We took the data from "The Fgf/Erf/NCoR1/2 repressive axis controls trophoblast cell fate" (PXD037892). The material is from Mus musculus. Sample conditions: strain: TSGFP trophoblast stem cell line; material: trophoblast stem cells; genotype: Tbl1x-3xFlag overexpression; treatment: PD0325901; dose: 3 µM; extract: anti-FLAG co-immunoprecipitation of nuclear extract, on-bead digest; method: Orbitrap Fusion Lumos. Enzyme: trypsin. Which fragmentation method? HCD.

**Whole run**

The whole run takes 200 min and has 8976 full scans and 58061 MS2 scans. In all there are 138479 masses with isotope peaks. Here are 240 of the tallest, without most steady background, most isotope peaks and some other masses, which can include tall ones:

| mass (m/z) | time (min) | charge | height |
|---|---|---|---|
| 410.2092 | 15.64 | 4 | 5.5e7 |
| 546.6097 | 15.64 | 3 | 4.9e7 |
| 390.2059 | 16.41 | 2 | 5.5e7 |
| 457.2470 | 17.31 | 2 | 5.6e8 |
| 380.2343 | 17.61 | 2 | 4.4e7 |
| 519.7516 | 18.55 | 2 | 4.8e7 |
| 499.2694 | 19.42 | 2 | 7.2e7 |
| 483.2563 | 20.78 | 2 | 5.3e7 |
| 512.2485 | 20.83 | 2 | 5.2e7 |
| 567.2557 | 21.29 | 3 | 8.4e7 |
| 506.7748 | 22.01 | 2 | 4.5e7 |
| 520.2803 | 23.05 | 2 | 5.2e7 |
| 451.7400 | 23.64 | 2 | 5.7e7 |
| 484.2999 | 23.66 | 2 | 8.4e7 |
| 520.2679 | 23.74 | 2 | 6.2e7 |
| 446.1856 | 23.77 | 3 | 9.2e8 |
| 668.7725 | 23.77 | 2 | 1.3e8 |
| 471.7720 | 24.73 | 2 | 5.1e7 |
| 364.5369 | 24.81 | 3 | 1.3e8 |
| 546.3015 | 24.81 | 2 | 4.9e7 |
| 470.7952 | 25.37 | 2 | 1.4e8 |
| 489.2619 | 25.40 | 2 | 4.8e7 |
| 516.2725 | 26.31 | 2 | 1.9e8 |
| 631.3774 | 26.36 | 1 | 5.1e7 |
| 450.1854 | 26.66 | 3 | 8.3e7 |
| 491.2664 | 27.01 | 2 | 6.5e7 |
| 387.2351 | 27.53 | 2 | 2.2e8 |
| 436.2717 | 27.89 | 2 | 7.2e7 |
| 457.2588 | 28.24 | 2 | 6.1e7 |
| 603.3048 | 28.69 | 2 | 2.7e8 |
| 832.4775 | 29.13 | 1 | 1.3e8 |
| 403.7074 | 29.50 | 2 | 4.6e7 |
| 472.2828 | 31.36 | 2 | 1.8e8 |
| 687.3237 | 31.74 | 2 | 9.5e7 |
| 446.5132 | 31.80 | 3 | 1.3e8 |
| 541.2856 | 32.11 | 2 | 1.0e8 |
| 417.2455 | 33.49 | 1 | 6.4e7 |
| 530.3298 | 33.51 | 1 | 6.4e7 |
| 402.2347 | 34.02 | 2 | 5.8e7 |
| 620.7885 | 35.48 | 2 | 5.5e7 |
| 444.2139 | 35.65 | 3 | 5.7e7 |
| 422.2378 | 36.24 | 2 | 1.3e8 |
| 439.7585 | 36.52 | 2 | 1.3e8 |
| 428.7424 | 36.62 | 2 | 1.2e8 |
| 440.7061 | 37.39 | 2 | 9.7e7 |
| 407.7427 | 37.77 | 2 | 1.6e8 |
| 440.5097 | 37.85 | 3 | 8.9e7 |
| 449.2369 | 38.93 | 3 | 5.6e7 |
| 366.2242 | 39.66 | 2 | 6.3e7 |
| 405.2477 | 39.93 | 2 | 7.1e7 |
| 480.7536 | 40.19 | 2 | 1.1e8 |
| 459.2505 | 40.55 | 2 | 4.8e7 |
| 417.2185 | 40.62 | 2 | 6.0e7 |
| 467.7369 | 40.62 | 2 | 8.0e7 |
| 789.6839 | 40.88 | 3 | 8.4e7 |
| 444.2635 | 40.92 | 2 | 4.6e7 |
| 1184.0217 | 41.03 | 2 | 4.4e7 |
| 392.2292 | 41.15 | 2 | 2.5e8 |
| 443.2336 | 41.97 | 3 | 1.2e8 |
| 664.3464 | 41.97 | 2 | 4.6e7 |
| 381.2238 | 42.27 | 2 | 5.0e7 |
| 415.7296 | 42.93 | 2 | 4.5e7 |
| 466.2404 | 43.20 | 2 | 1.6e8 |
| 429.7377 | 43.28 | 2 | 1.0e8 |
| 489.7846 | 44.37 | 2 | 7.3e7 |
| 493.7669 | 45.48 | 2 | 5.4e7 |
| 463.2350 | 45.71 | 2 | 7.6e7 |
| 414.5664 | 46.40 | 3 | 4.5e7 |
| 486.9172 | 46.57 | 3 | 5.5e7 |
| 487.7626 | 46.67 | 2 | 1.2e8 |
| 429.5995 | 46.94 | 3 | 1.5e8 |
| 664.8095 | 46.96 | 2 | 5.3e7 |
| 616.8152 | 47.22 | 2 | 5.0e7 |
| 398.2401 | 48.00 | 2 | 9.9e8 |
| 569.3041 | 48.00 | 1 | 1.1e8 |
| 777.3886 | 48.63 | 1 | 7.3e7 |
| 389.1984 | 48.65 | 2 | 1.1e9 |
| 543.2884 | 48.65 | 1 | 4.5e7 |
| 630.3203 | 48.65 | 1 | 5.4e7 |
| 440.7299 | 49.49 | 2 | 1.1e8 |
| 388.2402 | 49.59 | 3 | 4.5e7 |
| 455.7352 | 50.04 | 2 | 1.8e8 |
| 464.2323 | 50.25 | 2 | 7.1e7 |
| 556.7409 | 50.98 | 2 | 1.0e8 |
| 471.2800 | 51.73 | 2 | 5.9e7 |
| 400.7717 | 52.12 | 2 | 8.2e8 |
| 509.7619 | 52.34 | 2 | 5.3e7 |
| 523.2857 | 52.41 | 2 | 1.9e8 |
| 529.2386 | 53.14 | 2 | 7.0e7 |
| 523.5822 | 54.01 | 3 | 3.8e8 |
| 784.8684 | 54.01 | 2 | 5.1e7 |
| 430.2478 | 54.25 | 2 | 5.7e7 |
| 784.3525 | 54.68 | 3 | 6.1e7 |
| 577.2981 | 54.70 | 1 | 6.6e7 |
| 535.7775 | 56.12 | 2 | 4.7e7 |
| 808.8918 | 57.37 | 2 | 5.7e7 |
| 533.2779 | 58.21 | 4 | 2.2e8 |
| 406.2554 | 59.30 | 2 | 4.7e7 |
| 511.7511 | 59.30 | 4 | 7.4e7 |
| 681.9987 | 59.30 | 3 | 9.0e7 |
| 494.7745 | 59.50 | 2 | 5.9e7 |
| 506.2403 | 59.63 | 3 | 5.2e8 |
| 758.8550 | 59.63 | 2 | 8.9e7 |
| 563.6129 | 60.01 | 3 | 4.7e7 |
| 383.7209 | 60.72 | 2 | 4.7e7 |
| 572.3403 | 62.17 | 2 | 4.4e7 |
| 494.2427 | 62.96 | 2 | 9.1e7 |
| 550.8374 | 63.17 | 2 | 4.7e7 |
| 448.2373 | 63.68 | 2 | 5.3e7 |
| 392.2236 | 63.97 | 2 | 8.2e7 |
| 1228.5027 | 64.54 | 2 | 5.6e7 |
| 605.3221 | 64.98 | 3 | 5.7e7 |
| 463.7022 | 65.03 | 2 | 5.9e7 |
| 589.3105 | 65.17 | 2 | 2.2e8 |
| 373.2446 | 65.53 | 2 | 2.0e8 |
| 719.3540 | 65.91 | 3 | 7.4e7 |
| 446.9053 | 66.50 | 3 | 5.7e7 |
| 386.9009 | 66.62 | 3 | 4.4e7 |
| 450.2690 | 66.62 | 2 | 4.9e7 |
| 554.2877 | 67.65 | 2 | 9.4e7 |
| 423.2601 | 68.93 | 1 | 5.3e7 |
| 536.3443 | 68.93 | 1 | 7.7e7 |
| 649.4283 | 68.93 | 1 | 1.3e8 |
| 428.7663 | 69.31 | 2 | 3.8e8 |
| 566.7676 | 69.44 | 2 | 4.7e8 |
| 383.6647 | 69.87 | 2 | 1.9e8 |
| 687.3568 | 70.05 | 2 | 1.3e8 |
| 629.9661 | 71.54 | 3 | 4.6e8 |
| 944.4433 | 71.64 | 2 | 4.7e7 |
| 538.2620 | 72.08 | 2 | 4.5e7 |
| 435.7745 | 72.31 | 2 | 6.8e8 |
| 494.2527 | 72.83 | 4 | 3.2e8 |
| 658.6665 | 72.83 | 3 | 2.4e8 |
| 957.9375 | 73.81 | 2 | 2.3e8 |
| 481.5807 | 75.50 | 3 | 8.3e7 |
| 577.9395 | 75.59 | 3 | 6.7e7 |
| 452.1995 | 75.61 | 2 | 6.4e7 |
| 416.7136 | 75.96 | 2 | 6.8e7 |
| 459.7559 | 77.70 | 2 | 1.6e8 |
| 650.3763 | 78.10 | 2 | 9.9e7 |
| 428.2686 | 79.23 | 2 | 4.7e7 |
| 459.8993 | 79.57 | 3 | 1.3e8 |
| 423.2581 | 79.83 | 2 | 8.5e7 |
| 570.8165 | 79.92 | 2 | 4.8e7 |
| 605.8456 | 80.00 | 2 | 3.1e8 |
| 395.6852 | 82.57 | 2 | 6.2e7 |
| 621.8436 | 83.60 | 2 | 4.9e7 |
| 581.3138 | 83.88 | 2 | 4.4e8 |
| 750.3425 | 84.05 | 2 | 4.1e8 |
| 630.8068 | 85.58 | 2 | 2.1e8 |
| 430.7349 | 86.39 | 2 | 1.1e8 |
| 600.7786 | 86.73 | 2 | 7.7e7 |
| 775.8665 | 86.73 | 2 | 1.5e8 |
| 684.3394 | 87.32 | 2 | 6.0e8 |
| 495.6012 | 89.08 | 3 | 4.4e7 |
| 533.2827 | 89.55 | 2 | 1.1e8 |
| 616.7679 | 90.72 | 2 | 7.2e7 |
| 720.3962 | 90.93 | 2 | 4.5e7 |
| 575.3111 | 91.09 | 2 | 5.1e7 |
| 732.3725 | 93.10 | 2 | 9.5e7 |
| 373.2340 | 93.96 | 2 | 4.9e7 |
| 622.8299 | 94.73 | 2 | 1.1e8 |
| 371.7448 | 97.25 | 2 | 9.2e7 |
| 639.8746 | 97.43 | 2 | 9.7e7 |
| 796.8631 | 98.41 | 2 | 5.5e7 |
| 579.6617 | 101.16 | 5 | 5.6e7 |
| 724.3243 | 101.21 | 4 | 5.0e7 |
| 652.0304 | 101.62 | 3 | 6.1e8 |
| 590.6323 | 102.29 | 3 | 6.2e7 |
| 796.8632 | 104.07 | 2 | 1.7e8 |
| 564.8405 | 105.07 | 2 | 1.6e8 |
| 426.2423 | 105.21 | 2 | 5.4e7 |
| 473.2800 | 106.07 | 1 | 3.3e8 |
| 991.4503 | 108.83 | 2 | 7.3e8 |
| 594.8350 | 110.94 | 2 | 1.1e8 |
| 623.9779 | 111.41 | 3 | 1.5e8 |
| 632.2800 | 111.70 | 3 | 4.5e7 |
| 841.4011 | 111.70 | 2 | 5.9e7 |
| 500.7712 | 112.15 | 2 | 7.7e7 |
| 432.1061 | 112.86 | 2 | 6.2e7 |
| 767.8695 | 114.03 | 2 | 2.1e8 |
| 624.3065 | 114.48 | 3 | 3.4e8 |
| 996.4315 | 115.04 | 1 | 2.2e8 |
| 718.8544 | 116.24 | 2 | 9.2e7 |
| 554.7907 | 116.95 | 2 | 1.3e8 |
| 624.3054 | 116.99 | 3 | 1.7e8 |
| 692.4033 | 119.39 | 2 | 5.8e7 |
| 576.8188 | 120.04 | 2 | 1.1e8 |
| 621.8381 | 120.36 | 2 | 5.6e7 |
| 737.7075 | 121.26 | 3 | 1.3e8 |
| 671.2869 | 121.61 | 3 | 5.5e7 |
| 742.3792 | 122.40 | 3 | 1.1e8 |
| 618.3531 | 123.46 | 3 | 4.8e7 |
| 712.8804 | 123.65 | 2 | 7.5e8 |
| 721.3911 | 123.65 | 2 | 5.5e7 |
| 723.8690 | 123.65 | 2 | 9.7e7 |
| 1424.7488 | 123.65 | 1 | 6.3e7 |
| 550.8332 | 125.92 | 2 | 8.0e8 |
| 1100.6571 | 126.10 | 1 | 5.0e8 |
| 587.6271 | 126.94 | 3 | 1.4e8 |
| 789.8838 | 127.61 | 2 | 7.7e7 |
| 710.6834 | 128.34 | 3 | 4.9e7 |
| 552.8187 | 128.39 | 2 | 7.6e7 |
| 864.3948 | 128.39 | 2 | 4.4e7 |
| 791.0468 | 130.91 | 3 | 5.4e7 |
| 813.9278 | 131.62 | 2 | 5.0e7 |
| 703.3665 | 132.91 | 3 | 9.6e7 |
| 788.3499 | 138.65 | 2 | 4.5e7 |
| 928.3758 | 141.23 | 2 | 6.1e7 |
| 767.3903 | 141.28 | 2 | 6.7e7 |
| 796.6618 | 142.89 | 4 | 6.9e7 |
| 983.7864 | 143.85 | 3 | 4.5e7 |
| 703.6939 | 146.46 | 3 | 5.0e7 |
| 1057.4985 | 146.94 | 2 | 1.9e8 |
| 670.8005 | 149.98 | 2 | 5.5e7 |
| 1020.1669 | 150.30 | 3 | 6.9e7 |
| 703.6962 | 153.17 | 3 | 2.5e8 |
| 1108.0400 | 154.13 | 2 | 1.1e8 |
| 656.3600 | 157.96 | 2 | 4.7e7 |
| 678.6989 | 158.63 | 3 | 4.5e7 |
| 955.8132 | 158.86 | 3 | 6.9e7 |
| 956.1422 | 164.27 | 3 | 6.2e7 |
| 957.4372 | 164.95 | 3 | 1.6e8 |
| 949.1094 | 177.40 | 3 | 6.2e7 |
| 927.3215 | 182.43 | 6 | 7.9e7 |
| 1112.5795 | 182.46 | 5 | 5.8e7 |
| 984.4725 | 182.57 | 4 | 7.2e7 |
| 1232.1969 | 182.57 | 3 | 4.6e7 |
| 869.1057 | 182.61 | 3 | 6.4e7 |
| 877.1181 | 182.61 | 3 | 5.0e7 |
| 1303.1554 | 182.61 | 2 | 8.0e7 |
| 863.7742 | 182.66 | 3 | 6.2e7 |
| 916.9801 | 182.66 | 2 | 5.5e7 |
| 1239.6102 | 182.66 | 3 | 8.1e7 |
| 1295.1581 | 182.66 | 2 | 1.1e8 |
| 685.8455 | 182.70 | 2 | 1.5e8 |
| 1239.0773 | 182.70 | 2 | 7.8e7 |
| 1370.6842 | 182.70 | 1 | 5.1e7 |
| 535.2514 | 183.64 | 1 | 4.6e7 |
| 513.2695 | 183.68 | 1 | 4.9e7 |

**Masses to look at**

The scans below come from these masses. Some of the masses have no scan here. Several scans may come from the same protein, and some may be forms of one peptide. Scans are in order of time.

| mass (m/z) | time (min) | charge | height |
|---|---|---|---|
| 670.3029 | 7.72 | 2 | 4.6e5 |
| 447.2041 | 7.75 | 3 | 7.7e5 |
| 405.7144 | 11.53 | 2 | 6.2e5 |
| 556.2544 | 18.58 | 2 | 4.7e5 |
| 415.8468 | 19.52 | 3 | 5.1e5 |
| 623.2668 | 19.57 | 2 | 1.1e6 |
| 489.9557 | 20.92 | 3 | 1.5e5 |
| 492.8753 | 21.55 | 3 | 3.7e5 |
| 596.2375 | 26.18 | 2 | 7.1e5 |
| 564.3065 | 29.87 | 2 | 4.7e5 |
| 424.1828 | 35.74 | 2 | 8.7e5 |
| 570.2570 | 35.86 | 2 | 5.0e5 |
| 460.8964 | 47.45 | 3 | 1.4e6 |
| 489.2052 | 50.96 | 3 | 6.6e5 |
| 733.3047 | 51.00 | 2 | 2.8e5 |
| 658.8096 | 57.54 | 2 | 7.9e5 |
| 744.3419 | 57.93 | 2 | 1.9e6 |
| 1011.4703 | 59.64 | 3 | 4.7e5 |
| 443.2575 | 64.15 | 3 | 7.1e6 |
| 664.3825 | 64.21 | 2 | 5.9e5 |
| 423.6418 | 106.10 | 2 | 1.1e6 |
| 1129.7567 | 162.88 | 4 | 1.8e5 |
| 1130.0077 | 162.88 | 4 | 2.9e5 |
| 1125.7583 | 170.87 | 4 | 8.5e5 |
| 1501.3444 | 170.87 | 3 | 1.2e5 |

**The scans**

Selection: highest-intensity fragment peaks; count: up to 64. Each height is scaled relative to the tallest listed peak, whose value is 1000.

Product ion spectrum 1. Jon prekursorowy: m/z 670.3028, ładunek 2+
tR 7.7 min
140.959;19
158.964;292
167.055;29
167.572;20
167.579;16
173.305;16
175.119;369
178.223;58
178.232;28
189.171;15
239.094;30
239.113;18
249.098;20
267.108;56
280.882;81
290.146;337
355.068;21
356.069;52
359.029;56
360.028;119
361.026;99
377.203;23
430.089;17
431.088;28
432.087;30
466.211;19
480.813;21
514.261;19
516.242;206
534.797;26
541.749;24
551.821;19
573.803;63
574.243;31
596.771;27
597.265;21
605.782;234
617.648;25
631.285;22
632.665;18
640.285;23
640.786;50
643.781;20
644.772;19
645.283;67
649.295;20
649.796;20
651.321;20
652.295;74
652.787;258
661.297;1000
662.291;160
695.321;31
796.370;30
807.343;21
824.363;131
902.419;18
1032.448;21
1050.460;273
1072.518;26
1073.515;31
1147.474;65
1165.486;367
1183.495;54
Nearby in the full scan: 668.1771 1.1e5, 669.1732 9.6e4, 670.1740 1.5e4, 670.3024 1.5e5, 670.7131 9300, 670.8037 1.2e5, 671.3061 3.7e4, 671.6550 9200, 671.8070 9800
Call: EQGSHREPEDR
How sure: 98%
Peak labels:
mz,ion
175.12,y1
290.15,y2
516.24,y4
645.28,y5
541.75,y9^2
605.78,y10^2
695.32,b6
824.36,b7
1050.46,b9
1165.49,b10
596.77,y10-H2O^2
597.27,y10-NH3^2
807.34,b7-NH3
1032.45,b9-H2O
1147.47,b10-H2O
574.24,b10-H2O^2
796.37,a7
661.30,precursor-H2O^2

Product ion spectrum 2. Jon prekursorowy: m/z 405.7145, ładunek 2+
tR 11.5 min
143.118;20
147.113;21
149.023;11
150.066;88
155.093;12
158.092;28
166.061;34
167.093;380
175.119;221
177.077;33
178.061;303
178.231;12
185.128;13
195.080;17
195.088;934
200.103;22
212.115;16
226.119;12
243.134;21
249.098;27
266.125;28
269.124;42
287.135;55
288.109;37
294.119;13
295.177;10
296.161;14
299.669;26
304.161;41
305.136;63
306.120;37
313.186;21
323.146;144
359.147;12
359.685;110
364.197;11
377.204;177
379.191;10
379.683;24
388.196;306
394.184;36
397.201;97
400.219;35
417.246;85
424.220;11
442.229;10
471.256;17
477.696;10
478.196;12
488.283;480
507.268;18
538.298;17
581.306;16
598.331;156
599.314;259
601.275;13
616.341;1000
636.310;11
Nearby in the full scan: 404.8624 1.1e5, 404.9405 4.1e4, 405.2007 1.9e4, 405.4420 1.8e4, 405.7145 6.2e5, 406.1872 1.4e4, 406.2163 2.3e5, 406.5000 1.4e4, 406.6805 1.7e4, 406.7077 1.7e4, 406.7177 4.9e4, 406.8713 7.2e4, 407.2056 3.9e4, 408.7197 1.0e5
Call: GHQALER
How sure: 99%
Peak labels:
mz,ion
175.12,y1
304.16,y2
417.25,y3
488.28,y4
616.34,y5
377.20,y6^2
195.09,b2
323.15,b3
394.18,b4
507.27,b5
636.31,b6
158.09,y1-NH3
287.14,y2-NH3
400.22,y3-NH3
471.26,y4-NH3
598.33,y5-H2O
599.31,y5-NH3
299.67,y5-H2O^2
177.08,b2-H2O
305.14,b3-H2O
306.12,b3-NH3
167.09,a2
397.20,precursor-NH3^2
185.13,internal AL
200.10,internal QA
243.13,internal LE
266.13,internal HQ
313.19,internal QAL
442.23,internal QALE

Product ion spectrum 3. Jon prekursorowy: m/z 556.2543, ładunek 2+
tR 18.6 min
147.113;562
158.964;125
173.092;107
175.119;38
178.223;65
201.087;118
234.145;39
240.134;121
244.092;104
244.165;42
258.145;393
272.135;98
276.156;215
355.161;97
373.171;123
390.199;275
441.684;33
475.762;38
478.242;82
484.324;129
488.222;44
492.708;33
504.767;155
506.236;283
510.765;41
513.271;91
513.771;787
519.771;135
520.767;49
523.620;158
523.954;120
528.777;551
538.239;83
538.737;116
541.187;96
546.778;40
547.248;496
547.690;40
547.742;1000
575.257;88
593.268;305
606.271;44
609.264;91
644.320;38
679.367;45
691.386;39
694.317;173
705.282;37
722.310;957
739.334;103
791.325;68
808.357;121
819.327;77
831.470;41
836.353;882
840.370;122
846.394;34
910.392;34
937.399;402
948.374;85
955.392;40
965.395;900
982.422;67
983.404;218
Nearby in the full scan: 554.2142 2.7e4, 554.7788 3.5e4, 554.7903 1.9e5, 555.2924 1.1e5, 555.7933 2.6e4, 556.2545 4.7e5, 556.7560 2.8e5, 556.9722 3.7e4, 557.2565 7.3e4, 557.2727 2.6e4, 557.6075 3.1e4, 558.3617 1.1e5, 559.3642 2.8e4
Call: RDSFSENEK
How sure: 99%
Peak labels:
mz,ion
147.11,y1
276.16,y2
390.20,y3
606.27,y5
840.37,y7
955.39,y8
272.14,b2
506.24,b4
593.27,b5
722.31,b6
836.35,b7
965.40,b8
258.15,y2-H2O
373.17,y3-NH3
488.22,b4-H2O
575.26,b5-H2O
705.28,b6-NH3
819.33,b7-NH3
948.37,b8-NH3
478.24,a4
694.32,a6
808.36,a7
937.40,a8
547.25,precursor-H2O^2
547.74,precursor-NH3^2
244.09,internal EN

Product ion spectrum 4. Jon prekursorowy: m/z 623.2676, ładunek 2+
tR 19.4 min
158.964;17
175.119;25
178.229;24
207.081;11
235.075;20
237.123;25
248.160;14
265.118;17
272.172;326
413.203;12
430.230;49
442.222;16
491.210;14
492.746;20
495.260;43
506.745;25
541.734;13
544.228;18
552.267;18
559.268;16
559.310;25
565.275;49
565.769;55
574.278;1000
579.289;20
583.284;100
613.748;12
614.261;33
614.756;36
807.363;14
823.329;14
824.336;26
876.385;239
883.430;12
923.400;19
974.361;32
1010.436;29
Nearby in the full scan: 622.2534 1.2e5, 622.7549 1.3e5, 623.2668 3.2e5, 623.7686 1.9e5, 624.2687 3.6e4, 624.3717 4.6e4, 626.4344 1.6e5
Call: YTEQERS[+79.9663]PR
How sure: 98%
Peak labels:
mz,ion
175.12,y1
272.17,y2
491.21,y7^2
541.73,y8^2
265.12,b2
807.36,b6
974.36,b7
883.43,y7-H3PO4
442.22,y7-H3PO4^2
492.75,y8-H3PO4^2
876.39,b7-H3PO4
237.12,a2
574.28,precursor-H3PO4^2
614.26,precursor-H2O^2
614.76,precursor-NH3^2

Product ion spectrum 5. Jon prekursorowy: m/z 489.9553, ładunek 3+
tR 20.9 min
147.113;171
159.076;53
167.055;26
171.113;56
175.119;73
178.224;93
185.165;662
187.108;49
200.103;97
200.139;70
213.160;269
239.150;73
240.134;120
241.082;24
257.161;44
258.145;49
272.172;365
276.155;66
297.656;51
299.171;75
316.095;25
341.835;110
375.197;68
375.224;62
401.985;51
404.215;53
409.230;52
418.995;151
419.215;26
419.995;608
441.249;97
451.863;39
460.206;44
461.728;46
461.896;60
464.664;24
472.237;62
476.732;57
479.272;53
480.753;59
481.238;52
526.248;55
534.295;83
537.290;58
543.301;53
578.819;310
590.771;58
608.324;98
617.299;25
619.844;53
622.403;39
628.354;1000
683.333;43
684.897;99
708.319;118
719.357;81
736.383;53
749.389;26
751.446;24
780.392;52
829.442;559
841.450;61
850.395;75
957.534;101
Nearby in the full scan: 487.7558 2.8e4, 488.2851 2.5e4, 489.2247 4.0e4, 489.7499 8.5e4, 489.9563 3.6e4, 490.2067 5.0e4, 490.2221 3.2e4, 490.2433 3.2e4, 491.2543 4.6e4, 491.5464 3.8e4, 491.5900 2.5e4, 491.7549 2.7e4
Call: VIVAQKPEAEQKK
How sure: 99%
Peak labels:
mz,ion
147.11,y1
829.44,y7
957.53,y8
479.27,y8^2
543.30,y9^2
578.82,y10^2
628.35,y11^2
684.90,y12^2
213.16,b2
258.15,y4-NH3^2
534.30,y9-H2O^2
619.84,y11-NH3^2
185.17,a2
171.11,internal VA
200.10,internal AQ
257.16,internal QK
299.17,internal VAQ
683.33,internal PEAEQK

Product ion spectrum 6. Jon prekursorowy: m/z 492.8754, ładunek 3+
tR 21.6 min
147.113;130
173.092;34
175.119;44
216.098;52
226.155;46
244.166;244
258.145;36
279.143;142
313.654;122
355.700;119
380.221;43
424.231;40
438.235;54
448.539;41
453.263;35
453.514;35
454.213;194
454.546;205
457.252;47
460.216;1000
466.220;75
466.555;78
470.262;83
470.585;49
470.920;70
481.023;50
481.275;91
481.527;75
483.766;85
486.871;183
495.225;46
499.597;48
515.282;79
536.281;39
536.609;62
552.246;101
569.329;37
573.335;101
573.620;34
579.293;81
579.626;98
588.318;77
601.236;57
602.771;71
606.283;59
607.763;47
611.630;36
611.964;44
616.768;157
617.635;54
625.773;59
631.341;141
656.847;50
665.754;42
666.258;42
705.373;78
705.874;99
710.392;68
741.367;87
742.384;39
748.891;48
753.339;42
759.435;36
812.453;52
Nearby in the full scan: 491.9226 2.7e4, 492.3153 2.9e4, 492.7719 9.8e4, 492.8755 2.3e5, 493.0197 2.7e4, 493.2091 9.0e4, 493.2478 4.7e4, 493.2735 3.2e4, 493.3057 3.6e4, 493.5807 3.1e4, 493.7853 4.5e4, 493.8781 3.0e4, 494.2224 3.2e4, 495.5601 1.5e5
Call: ERRDS[+79.9663]FSENEK
How sure: 95%
Peak labels:
mz,ion
147.11,y1
753.34,y6
279.14,b4^2
601.24,b9^2
665.75,b10^2
258.15,y2-H2O
313.65,b5-H3PO4^2
495.23,b8-H3PO4^2
552.25,b9-H3PO4^2
616.77,b10-H3PO4^2
460.22,precursor-H3PO4^3
486.87,precursor-H2O^3
666.26,b10^2 iso1

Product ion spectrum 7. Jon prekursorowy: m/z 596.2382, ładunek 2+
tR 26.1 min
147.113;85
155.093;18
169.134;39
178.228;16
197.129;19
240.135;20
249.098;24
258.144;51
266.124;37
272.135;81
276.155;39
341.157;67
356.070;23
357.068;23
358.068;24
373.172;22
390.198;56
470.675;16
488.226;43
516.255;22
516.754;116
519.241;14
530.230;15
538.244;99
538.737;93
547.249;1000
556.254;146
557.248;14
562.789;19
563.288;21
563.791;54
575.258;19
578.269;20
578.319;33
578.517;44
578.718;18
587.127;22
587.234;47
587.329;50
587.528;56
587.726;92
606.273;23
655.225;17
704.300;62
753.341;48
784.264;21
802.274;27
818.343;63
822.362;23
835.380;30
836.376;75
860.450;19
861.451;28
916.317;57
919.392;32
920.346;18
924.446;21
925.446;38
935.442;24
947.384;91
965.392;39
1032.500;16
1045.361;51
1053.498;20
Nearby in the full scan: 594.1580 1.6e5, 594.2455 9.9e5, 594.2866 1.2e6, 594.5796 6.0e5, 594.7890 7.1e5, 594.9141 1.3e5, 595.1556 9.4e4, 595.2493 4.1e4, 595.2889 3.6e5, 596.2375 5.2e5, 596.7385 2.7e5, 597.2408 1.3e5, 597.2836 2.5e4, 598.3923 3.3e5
Compared with scan 3, the neutral mass is about 79.97 Da heavier. Shared peaks include scan 3's b2, y1, y2, y3 and y5. Shifted by that mass: that scan's b6 to 802.27, b7 to 916.32, b8 to 1045.36, y7 to 920.35.
Call: RDS[+79.9663]FSENEK
How sure: 99%
Peak labels:
mz,ion
147.11,y1
276.16,y2
390.20,y3
519.24,y4
606.27,y5
753.34,y6
920.35,y7
272.14,b2
802.27,b6
916.32,b7
1045.36,b8
258.14,y2-H2O
373.17,y3-NH3
822.36,y7-H3PO4
341.16,b3-H3PO4
488.23,b4-H3PO4
575.26,b5-H3PO4
655.23,b5-H2O
704.30,b6-H3PO4
784.26,b6-H2O
818.34,b7-H3PO4
947.38,b8-H3PO4
547.25,precursor-H3PO4^2
587.23,precursor-H2O^2
587.73,precursor-NH3^2

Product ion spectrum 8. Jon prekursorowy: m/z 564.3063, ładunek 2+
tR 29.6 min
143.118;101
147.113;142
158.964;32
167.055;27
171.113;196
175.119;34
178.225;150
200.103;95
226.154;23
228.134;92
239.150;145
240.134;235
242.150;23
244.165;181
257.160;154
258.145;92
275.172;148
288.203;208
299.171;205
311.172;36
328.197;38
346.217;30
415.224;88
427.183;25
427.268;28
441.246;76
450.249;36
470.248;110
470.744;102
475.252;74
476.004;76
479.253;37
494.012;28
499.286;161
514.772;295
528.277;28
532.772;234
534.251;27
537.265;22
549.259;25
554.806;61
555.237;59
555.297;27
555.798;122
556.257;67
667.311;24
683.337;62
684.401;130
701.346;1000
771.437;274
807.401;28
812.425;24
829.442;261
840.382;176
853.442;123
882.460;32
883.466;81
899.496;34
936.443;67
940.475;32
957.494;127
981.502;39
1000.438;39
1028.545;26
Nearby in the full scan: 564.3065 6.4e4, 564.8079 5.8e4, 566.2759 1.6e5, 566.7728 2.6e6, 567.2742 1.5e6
Call: VAQKPEAEQK
How sure: 99%
Peak labels:
mz,ion
147.11,y1
275.17,y2
475.25,y4
701.35,y6
829.44,y7
415.22,y7^2
957.49,y8
479.25,y8^2
1028.55,y9
514.77,y9^2
171.11,b2
299.17,b3
427.27,b4
853.44,b8
981.50,b9
257.16,y2-H2O
258.15,y2-NH3
683.34,y6-H2O
940.48,y8-NH3
470.25,y8-H2O^2
470.74,y8-NH3^2
143.12,a2
555.30,precursor-H2O^2
555.80,precursor-NH3^2
200.10,internal AQ
226.15,internal KP
328.20,internal AQK
427.18,internal PEAE
555.24,internal PEAEQ

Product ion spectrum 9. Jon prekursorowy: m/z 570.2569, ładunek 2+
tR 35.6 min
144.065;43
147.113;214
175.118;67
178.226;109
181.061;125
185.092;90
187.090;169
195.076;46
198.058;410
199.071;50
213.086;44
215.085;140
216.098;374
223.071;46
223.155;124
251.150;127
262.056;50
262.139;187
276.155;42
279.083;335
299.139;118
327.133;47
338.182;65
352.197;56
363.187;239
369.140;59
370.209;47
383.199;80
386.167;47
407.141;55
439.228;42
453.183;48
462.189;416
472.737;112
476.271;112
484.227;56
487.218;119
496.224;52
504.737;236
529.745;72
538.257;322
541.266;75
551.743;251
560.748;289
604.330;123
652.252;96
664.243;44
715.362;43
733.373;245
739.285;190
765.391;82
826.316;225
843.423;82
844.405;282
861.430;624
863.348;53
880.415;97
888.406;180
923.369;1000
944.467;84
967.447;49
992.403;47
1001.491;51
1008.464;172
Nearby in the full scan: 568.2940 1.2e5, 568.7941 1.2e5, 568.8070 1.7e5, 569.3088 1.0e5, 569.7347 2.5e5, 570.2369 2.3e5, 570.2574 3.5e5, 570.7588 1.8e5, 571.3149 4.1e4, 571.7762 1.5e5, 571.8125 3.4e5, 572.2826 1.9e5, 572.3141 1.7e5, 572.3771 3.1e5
Call: MM[+15.9949]QEQITDK
How sure: 98%
Peak labels:
mz,ion
147.11,y1
262.14,y2
363.19,y3
476.27,y4
604.33,y5
733.37,y6
861.43,y7
1008.46,y8
504.74,y8^2
279.08,b2
407.14,b3
664.24,b5
715.36,y6-H2O
843.42,y7-H2O
844.41,y7-NH3
944.47,y8-CH4SO
472.74,y8-CH4SO^2
496.22,y8-NH3^2
215.09,b2-CH4SO
538.26,precursor-CH4SO^2
386.17,internal QEQ
Another precursor seems to contribute: SQPSSGSSPC[+45.9877]R/2 at m/z 569.73, with y1 175.12, b2 216.10, b5 487.22, y6 652.25, y7 739.29, y8 826.32, y9 923.37

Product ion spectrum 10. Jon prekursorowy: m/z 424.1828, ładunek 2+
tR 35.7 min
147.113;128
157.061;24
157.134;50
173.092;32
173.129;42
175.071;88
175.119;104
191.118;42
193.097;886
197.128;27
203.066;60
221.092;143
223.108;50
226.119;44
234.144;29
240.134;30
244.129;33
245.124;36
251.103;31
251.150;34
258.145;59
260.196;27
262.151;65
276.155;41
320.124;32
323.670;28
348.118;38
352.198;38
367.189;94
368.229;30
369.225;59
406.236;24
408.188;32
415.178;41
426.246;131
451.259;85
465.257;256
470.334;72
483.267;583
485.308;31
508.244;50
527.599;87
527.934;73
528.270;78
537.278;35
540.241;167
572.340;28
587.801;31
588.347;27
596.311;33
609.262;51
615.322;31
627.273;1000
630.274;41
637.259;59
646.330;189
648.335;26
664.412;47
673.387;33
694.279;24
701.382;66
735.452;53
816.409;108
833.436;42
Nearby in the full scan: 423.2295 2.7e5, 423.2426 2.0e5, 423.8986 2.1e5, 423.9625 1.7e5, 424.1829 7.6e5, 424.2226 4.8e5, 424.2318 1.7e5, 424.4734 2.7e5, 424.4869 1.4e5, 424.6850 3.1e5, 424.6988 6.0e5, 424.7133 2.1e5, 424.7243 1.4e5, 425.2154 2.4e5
Call: GYSDYSR
How sure: 90%
Peak labels:
mz,ion
175.12,y1
262.15,y2
540.24,y4
627.27,y5
221.09,b2
245.12,y2-NH3
408.19,y3-NH3
609.26,y5-H2O
193.10,a2
415.18,precursor-H2O^2
223.11,internal YS-CO
251.10,internal YS
Another precursor seems to contribute: DSYGGPPR/2 at m/z 424.70, with b2 203.07, y3 369.23, y4 426.25, y5 483.27, y6 646.33

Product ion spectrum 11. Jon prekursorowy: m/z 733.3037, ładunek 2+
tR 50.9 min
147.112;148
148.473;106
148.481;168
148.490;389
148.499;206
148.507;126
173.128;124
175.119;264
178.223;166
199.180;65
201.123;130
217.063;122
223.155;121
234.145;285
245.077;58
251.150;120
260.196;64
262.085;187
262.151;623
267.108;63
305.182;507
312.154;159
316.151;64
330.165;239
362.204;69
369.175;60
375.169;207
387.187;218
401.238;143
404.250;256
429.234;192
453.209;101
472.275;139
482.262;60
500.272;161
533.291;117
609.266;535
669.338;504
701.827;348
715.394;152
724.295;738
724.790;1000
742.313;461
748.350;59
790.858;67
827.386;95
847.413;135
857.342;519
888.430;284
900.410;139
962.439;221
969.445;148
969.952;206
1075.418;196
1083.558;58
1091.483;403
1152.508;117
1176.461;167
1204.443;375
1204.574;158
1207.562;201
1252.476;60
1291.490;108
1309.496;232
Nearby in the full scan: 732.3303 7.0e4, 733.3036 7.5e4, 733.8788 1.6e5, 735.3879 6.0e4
Call: RGYSYDDSMESR
How sure: 99%
Peak labels:
mz,ion
175.12,y1
262.15,y2
609.27,y5
724.30,y6
1252.48,y10
1309.50,y11
742.31,b6
857.34,b7
1075.42,b9
1291.49,b11
724.79,precursor-NH3^2

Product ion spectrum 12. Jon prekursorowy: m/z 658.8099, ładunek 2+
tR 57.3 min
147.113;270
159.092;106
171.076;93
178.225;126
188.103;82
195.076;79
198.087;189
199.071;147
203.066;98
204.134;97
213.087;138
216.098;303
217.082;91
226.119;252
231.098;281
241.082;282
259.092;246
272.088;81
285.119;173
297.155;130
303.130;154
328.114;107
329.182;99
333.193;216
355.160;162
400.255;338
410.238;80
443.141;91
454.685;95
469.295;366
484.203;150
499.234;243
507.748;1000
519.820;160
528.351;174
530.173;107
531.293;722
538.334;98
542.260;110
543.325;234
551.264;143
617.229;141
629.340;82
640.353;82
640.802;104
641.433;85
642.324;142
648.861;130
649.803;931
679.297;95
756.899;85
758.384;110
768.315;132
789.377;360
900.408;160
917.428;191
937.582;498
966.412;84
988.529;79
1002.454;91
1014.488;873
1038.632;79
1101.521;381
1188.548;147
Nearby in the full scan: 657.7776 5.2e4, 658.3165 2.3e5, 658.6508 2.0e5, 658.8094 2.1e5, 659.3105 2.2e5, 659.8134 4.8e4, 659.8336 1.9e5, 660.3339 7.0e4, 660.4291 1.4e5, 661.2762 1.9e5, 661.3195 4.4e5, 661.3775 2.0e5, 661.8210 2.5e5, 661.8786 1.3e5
Call: QSSPQEEPTWK
How sure: 99%
Peak labels:
mz,ion
147.11,y1
333.19,y2
531.29,y4
789.38,y6
917.43,y7
1014.49,y8
507.75,y8^2
1101.52,y9
551.26,y9^2
1188.55,y10
216.10,b2
303.13,b3
642.32,y5-H2O
900.41,y7-NH3
499.23,y8-NH3^2
542.26,y9-H2O^2
198.09,b2-H2O
199.07,b2-NH3
285.12,b3-H2O
768.32,b7-H2O
966.41,b9-H2O
188.10,a2
649.80,precursor-H2O^2
226.12,internal PQ
355.16,internal PQE
484.20,internal PQEE
159.09,imm W
Another precursor seems to contribute: EESDSEEETPAQIKPVGK/3 at m/z 658.32, with y2 204.13, b2 259.09, y4 400.26, y5 528.35, y6 641.43, y9 937.58, y10 1038.63

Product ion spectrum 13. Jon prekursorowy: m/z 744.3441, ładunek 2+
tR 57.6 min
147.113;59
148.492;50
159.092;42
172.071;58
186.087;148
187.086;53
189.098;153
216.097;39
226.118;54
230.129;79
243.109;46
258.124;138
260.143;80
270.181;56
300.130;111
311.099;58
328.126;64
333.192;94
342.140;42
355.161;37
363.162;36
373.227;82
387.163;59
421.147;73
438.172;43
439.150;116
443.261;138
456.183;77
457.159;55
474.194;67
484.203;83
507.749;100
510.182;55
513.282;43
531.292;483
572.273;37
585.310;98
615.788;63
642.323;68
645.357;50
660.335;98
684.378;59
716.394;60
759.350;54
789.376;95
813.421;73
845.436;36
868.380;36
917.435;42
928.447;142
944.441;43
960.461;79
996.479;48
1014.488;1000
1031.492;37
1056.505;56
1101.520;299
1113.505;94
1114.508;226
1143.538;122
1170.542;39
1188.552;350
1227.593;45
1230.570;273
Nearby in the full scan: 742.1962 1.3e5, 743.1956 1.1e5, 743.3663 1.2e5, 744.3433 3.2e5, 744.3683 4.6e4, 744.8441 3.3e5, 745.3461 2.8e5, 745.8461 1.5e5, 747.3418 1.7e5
Compared with scan 12, this peptide measures about 171.07 Da heavier. Recurring here: scan 12's y2, y4, y6, y7, y8, y8^2, y9 and y10. Moved by the same mass: that scan's b2 to 387.16 (b5 here), b3 to 474.19 (b6 here).
Call: GGGQSSPQEEPTWK
How sure: 99%
Peak labels:
mz,ion
147.11,y1
333.19,y2
531.29,y4
660.34,y5
789.38,y6
917.44,y7
1014.49,y8
507.75,y8^2
1101.52,y9
1188.55,y10
172.07,b3
300.13,b4
387.16,b5
474.19,b6
513.28,y4-H2O
642.32,y5-H2O
996.48,y8-H2O
1170.54,y10-H2O
456.18,b6-H2O
186.09,internal GQ
216.10,internal QS
226.12,internal PQ
243.11,internal GGQ
355.16,internal PQE
484.20,internal PQEE
159.09,imm W

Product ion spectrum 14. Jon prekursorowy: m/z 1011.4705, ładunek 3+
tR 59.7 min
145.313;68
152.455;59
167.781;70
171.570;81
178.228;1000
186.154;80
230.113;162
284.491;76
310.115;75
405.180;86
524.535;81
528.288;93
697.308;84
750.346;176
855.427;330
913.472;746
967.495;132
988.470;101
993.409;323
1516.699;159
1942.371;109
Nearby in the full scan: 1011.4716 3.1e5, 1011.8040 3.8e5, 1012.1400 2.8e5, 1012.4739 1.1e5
Call: no reliable match

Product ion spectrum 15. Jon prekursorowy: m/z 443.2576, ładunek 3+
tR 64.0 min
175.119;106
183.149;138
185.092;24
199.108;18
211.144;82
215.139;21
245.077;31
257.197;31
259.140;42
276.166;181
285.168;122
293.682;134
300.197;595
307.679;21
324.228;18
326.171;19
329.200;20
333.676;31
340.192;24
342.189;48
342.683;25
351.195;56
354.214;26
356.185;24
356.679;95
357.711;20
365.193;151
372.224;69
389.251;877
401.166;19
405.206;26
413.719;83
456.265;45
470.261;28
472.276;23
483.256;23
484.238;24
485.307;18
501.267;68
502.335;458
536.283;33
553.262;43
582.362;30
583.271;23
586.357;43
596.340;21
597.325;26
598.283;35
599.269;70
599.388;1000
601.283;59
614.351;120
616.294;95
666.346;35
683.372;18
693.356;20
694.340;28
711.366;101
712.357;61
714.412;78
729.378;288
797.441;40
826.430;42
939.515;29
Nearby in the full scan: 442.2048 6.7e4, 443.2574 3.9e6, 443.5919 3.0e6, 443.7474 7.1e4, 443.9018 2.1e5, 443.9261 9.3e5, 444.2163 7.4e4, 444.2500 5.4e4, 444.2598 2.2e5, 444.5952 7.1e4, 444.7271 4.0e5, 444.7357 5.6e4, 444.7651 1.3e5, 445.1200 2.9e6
Call: KKDELDPLLTR
How sure: 99%
Peak labels:
mz,ion
175.12,y1
276.17,y2
389.25,y3
502.34,y4
599.39,y5
300.20,y5^2
714.41,y6
357.71,y6^2
536.28,y9^2
257.20,b2
372.22,b3
501.27,b4
614.35,b5
307.68,b5^2
729.38,b6
365.19,b6^2
826.43,b7
413.72,b7^2
939.52,b8
470.26,b8^2
259.14,y2-NH3
485.31,y4-NH3
582.36,y5-NH3
354.21,b3-H2O
483.26,b4-H2O
484.24,b4-NH3
596.34,b5-H2O
597.33,b5-NH3
711.37,b6-H2O
712.36,b6-NH3
356.19,b6-H2O^2
356.68,b6-NH3^2
405.21,b7-NH3^2
586.36,a5
183.15,internal PL-CO
211.14,internal PL
215.14,internal LT
245.08,internal DE
324.23,internal PLL
326.17,internal LDP

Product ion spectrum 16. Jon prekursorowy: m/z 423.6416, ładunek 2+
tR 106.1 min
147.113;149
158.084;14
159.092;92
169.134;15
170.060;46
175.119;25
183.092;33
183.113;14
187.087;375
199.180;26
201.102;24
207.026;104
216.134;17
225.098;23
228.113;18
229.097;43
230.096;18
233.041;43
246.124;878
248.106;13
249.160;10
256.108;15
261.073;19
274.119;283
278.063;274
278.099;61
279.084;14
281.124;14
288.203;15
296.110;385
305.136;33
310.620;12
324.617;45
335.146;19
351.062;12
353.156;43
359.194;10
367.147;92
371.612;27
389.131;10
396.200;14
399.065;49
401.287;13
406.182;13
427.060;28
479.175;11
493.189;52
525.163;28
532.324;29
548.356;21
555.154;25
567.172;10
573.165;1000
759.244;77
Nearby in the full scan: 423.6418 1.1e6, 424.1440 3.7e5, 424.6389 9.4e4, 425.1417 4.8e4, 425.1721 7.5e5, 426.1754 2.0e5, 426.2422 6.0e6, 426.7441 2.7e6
Call: SWC[+45.9877]GAC[+45.9877]K
How sure: 95%
Peak labels:
mz,ion
147.11,y1
296.11,y2
367.15,y3
573.17,y5
759.24,y6
274.12,b2
278.10,y2-H2O
279.08,y2-NH3
371.61,y6-NH3^2
256.11,b2-H2O
246.12,a2
207.03,internal C[+45.9877]G
278.06,internal C[+45.9877]GA
427.06,internal C[+45.9877]GAC[+45.9877]
159.09,imm W

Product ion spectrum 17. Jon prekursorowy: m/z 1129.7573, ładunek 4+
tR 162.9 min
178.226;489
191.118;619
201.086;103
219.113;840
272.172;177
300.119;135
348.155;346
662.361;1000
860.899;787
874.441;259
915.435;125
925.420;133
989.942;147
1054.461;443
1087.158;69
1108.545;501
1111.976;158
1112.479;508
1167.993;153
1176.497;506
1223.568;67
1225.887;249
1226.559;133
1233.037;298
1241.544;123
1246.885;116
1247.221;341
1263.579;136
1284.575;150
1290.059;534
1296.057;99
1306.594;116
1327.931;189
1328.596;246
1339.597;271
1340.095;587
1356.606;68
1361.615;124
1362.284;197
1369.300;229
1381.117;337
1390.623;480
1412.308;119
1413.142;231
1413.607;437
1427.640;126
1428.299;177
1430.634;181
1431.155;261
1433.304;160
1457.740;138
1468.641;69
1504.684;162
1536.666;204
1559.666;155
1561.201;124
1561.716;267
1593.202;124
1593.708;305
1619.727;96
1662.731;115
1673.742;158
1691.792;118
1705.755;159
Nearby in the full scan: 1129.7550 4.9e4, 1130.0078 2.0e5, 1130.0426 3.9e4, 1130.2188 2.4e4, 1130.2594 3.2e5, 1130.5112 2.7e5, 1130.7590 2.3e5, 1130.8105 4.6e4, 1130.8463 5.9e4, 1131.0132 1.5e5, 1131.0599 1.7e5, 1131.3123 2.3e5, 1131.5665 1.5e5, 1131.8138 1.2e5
Call: FAESTEISELSHNFVM[+15.9949]VNLEDEEEPRDEDFSPDGGYIPR
How sure: 99%
Peak labels:
mz,ion
272.17,y2
662.36,y6
874.44,y8
1108.55,y10
1223.57,y11
860.90,y15^2
925.42,y16^2
989.94,y17^2
1054.46,y18^2
1111.98,y19^2
1176.50,y20^2
1233.04,y21^2
1290.06,y22^2
1339.60,y23^2
1593.20,y27^2
1246.89,y32^3
1284.58,y33^3
1433.30,y37^3
219.11,b2
348.16,b3
1691.79,b15
1247.22,b32^3
1167.99,y20-NH3^2
1561.20,y27-CH4SO^2
1427.64,b13-H2O
191.12,a2
201.09,internal AE
300.12,internal SPD
1340.10,y23^2 iso1
1561.72,y27-CH4SO^2 iso1
1593.71,y27^2 iso1

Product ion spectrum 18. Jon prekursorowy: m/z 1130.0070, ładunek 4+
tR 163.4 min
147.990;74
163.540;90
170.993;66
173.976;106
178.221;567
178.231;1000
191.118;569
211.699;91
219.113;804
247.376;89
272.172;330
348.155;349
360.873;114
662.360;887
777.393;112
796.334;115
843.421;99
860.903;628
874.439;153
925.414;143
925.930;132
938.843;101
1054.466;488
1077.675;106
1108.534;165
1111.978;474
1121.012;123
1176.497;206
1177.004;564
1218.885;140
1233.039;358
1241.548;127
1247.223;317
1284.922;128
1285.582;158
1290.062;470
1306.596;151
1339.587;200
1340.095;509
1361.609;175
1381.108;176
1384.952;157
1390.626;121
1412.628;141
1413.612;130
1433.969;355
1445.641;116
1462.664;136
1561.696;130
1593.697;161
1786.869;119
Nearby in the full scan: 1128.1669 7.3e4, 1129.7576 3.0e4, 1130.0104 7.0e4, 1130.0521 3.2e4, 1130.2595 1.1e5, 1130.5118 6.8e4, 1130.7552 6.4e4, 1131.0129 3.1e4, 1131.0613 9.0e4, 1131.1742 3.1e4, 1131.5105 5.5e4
Call: FAESTEISELSHNFVM[+15.9949]VNLEDEEEPRDEDFSPDGGYIPR as its M+1 isotope
How sure: 85%
Peak labels:
mz,ion
272.17,y2
662.36,y6
777.39,y7
874.44,y8
1108.53,y10
860.90,y15^2
925.41,y16^2
1054.47,y18^2
1111.98,y19^2
1176.50,y20^2
1233.04,y21^2
1290.06,y22^2
1339.59,y23^2
1462.66,y25^2
219.11,b2
348.16,b3
1445.64,b13
1247.22,b32^3
191.12,a2
1177.00,y20^2 iso1
1340.10,y23^2 iso1

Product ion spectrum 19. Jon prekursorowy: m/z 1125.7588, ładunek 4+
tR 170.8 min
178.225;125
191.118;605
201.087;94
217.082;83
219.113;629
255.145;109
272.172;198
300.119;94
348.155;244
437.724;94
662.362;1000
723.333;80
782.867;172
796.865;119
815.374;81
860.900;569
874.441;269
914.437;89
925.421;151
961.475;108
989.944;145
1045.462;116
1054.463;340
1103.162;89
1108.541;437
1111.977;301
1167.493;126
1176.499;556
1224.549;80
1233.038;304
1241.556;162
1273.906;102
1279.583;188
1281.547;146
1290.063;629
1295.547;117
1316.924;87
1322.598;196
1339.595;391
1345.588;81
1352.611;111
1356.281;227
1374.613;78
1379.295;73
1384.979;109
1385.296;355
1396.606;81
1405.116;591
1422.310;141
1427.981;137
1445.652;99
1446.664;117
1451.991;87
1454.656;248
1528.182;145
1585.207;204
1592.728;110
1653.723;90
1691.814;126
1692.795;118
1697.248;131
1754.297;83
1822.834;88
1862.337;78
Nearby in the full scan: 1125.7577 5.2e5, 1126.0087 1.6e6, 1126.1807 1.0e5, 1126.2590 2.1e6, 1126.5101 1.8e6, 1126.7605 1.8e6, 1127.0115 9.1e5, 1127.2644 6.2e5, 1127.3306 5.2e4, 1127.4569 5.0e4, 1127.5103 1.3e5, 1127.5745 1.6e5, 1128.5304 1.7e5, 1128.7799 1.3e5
Compared with scan 17, the neutral mass is about 15.99 Da lighter. The peaks in common include scan 17's y16^2, y17^2, y18^2, y19^2, y20^2, y21^2, y22^2 and y23^2. Moved by the same mass, divided by the ion's charge: that scan's y27^2 to 1585.21, y32^3 to 1241.56, y37^3 to 1427.98.
Call: FAESTEISELSHNFVMVNLEDEEEPRDEDFSPDGGYIPR
How sure: 99%
Peak labels:
mz,ion
272.17,y2
662.36,y6
874.44,y8
437.72,y8^2
961.48,y9
1108.54,y10
1352.61,y12
860.90,y15^2
925.42,y16^2
989.94,y17^2
1054.46,y18^2
1111.98,y19^2
1176.50,y20^2
1233.04,y21^2
1290.06,y22^2
1339.60,y23^2
1405.12,y24^2
1454.66,y25^2
1528.18,y26^2
1585.21,y27^2
1653.72,y28^2
1697.25,y29^2
1241.56,y32^3
1427.98,y37^3
219.11,b2
348.16,b3
1445.65,b13
723.33,b13^2
1592.73,b14
796.87,b14^2
1822.83,b16
255.15,y2-NH3
1045.46,y18-H2O^2
1167.49,y20-H2O^2
1281.55,y22-NH3^2
1396.61,y24-NH3^2
191.12,a2
201.09,internal AE
217.08,internal ES
300.12,internal SPD
1446.66,b13 iso1

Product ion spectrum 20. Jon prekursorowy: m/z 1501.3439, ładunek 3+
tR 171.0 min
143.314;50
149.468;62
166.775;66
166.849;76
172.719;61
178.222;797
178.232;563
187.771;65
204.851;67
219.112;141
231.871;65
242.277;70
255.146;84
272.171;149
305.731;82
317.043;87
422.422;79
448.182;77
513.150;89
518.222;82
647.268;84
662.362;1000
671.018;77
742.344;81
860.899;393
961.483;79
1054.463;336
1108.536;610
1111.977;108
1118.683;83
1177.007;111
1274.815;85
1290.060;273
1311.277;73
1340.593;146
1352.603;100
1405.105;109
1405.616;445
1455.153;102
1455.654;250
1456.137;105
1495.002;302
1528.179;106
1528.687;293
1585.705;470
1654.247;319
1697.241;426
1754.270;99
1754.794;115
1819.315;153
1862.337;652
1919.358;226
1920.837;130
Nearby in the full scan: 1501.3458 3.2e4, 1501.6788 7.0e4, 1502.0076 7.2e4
Call: FAESTEISELSHN[+0.9840]FVMVNLEDEEEPRDEDFSPDGGYIPR as its M+1 isotope
How sure: 55%
Lower-ranked matches: FAESTEISELSHNFVMVNLEDEEEPRDEDFSPDGGYIPR as its M+2 isotope, probability 20%; FAESTEISELSHNFVMVN[+0.9840]LEDEEEPRDEDFSPDGGYIPR as its M+1 isotope, probability 15%
Either deamidation, or the instrument picked a heavier isotope.
Peak labels, taking the likeliest candidate:
mz,ion
272.17,y2
662.36,y6
961.48,y9
1108.54,y10
1352.60,y12
860.90,y15^2
1054.46,y18^2
1111.98,y19^2
1290.06,y22^2
1405.11,y24^2
1528.18,y26^2
1585.71,y27^2
1654.25,y28^2
1754.27,y30^2
1862.34,y32^2
219.11,b2
1697.24,b29^2
255.15,y2-NH3
518.22,b5-H2O
647.27,b6-H2O
1495.00,precursor-H2O^3
1405.62,y24^2 iso1
1528.69,y26^2 iso1

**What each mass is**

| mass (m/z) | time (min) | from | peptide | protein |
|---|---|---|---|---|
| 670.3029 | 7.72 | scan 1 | EQGSHREPEDR | Cwc22 |
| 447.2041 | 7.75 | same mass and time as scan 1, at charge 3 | EQGSHREPEDR | Cwc22 |
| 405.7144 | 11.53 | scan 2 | GHQALER | Cwc22 |
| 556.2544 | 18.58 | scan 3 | RDSFSENEK | Cwc22 |
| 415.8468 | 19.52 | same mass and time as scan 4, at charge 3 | YTEQERS[+79.9663]PR | Cwc22 |
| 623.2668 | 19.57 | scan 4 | YTEQERS[+79.9663]PR | Cwc22 |
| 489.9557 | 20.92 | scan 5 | VIVAQKPEAEQKK | Cwc22 |
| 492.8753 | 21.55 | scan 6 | ERRDS[+79.9663]FSENEK | Cwc22 |
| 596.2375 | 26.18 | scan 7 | RDS[+79.9663]FSENEK | Cwc22 |
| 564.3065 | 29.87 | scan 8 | VAQKPEAEQK | Cwc22 |
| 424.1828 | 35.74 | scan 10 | GYSDYSR | Cwc22 |
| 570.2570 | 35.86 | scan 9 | MM[+15.9949]QEQITDK | Cwc22 |
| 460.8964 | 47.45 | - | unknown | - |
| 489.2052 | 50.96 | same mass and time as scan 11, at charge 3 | RGYSYDDSMESR | Cwc22 |
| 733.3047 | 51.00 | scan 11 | RGYSYDDSMESR | Cwc22 |
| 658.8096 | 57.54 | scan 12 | QSSPQEEPTWK | Cwc22 |
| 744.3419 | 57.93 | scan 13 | GGGQSSPQEEPTWK | Cwc22 |
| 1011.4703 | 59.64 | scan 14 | unknown | - |
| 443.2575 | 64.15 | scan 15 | KKDELDPLLTR | Cwc22 |
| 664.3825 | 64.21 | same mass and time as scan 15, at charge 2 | KKDELDPLLTR | Cwc22 |
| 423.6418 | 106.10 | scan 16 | SWC[+45.9877]GAC[+45.9877]K | Txndc12 |
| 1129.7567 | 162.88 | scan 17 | FAESTEISELSHNFVM[+15.9949]VNLEDEEEPRDEDFSPDGGYIPR | Txndc12 |
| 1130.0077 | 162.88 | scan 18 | FAESTEISELSHNFVM[+15.9949]VNLEDEEEPRDEDFSPDGGYIPR as its M+1 isotope | Txndc12 |
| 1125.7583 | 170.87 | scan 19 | FAESTEISELSHNFVMVNLEDEEEPRDEDFSPDGGYIPR | Txndc12 |
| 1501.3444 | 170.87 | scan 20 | FAESTEISELSHN[+0.9840]FVMVNLEDEEEPRDEDFSPDGGYIPR as its M+1 isotope (uncertain) | Txndc12 |

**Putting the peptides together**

- Scans 1, 2, 3, 4, 5, 6, 7, 8, 9, 10, 11, 12, 13 and 15: 13 peptides of Pre-mRNA-splicing factor CWC22 homolog (Cwc22, Q8C5N3). These scans cover residues 32-40, 43-49, 57-68, 101-114, 116-126, 139-147, 652-664, 741-747, 806-816 and 825-835 of its 908 residues.
- Scans 16, 17, 18, 19 and 20: 2 peptides of Thioredoxin domain-containing protein 12 (Txndc12, Q9CQU0). These scans cover residues 62-68 and 74-112 of its 170 residues.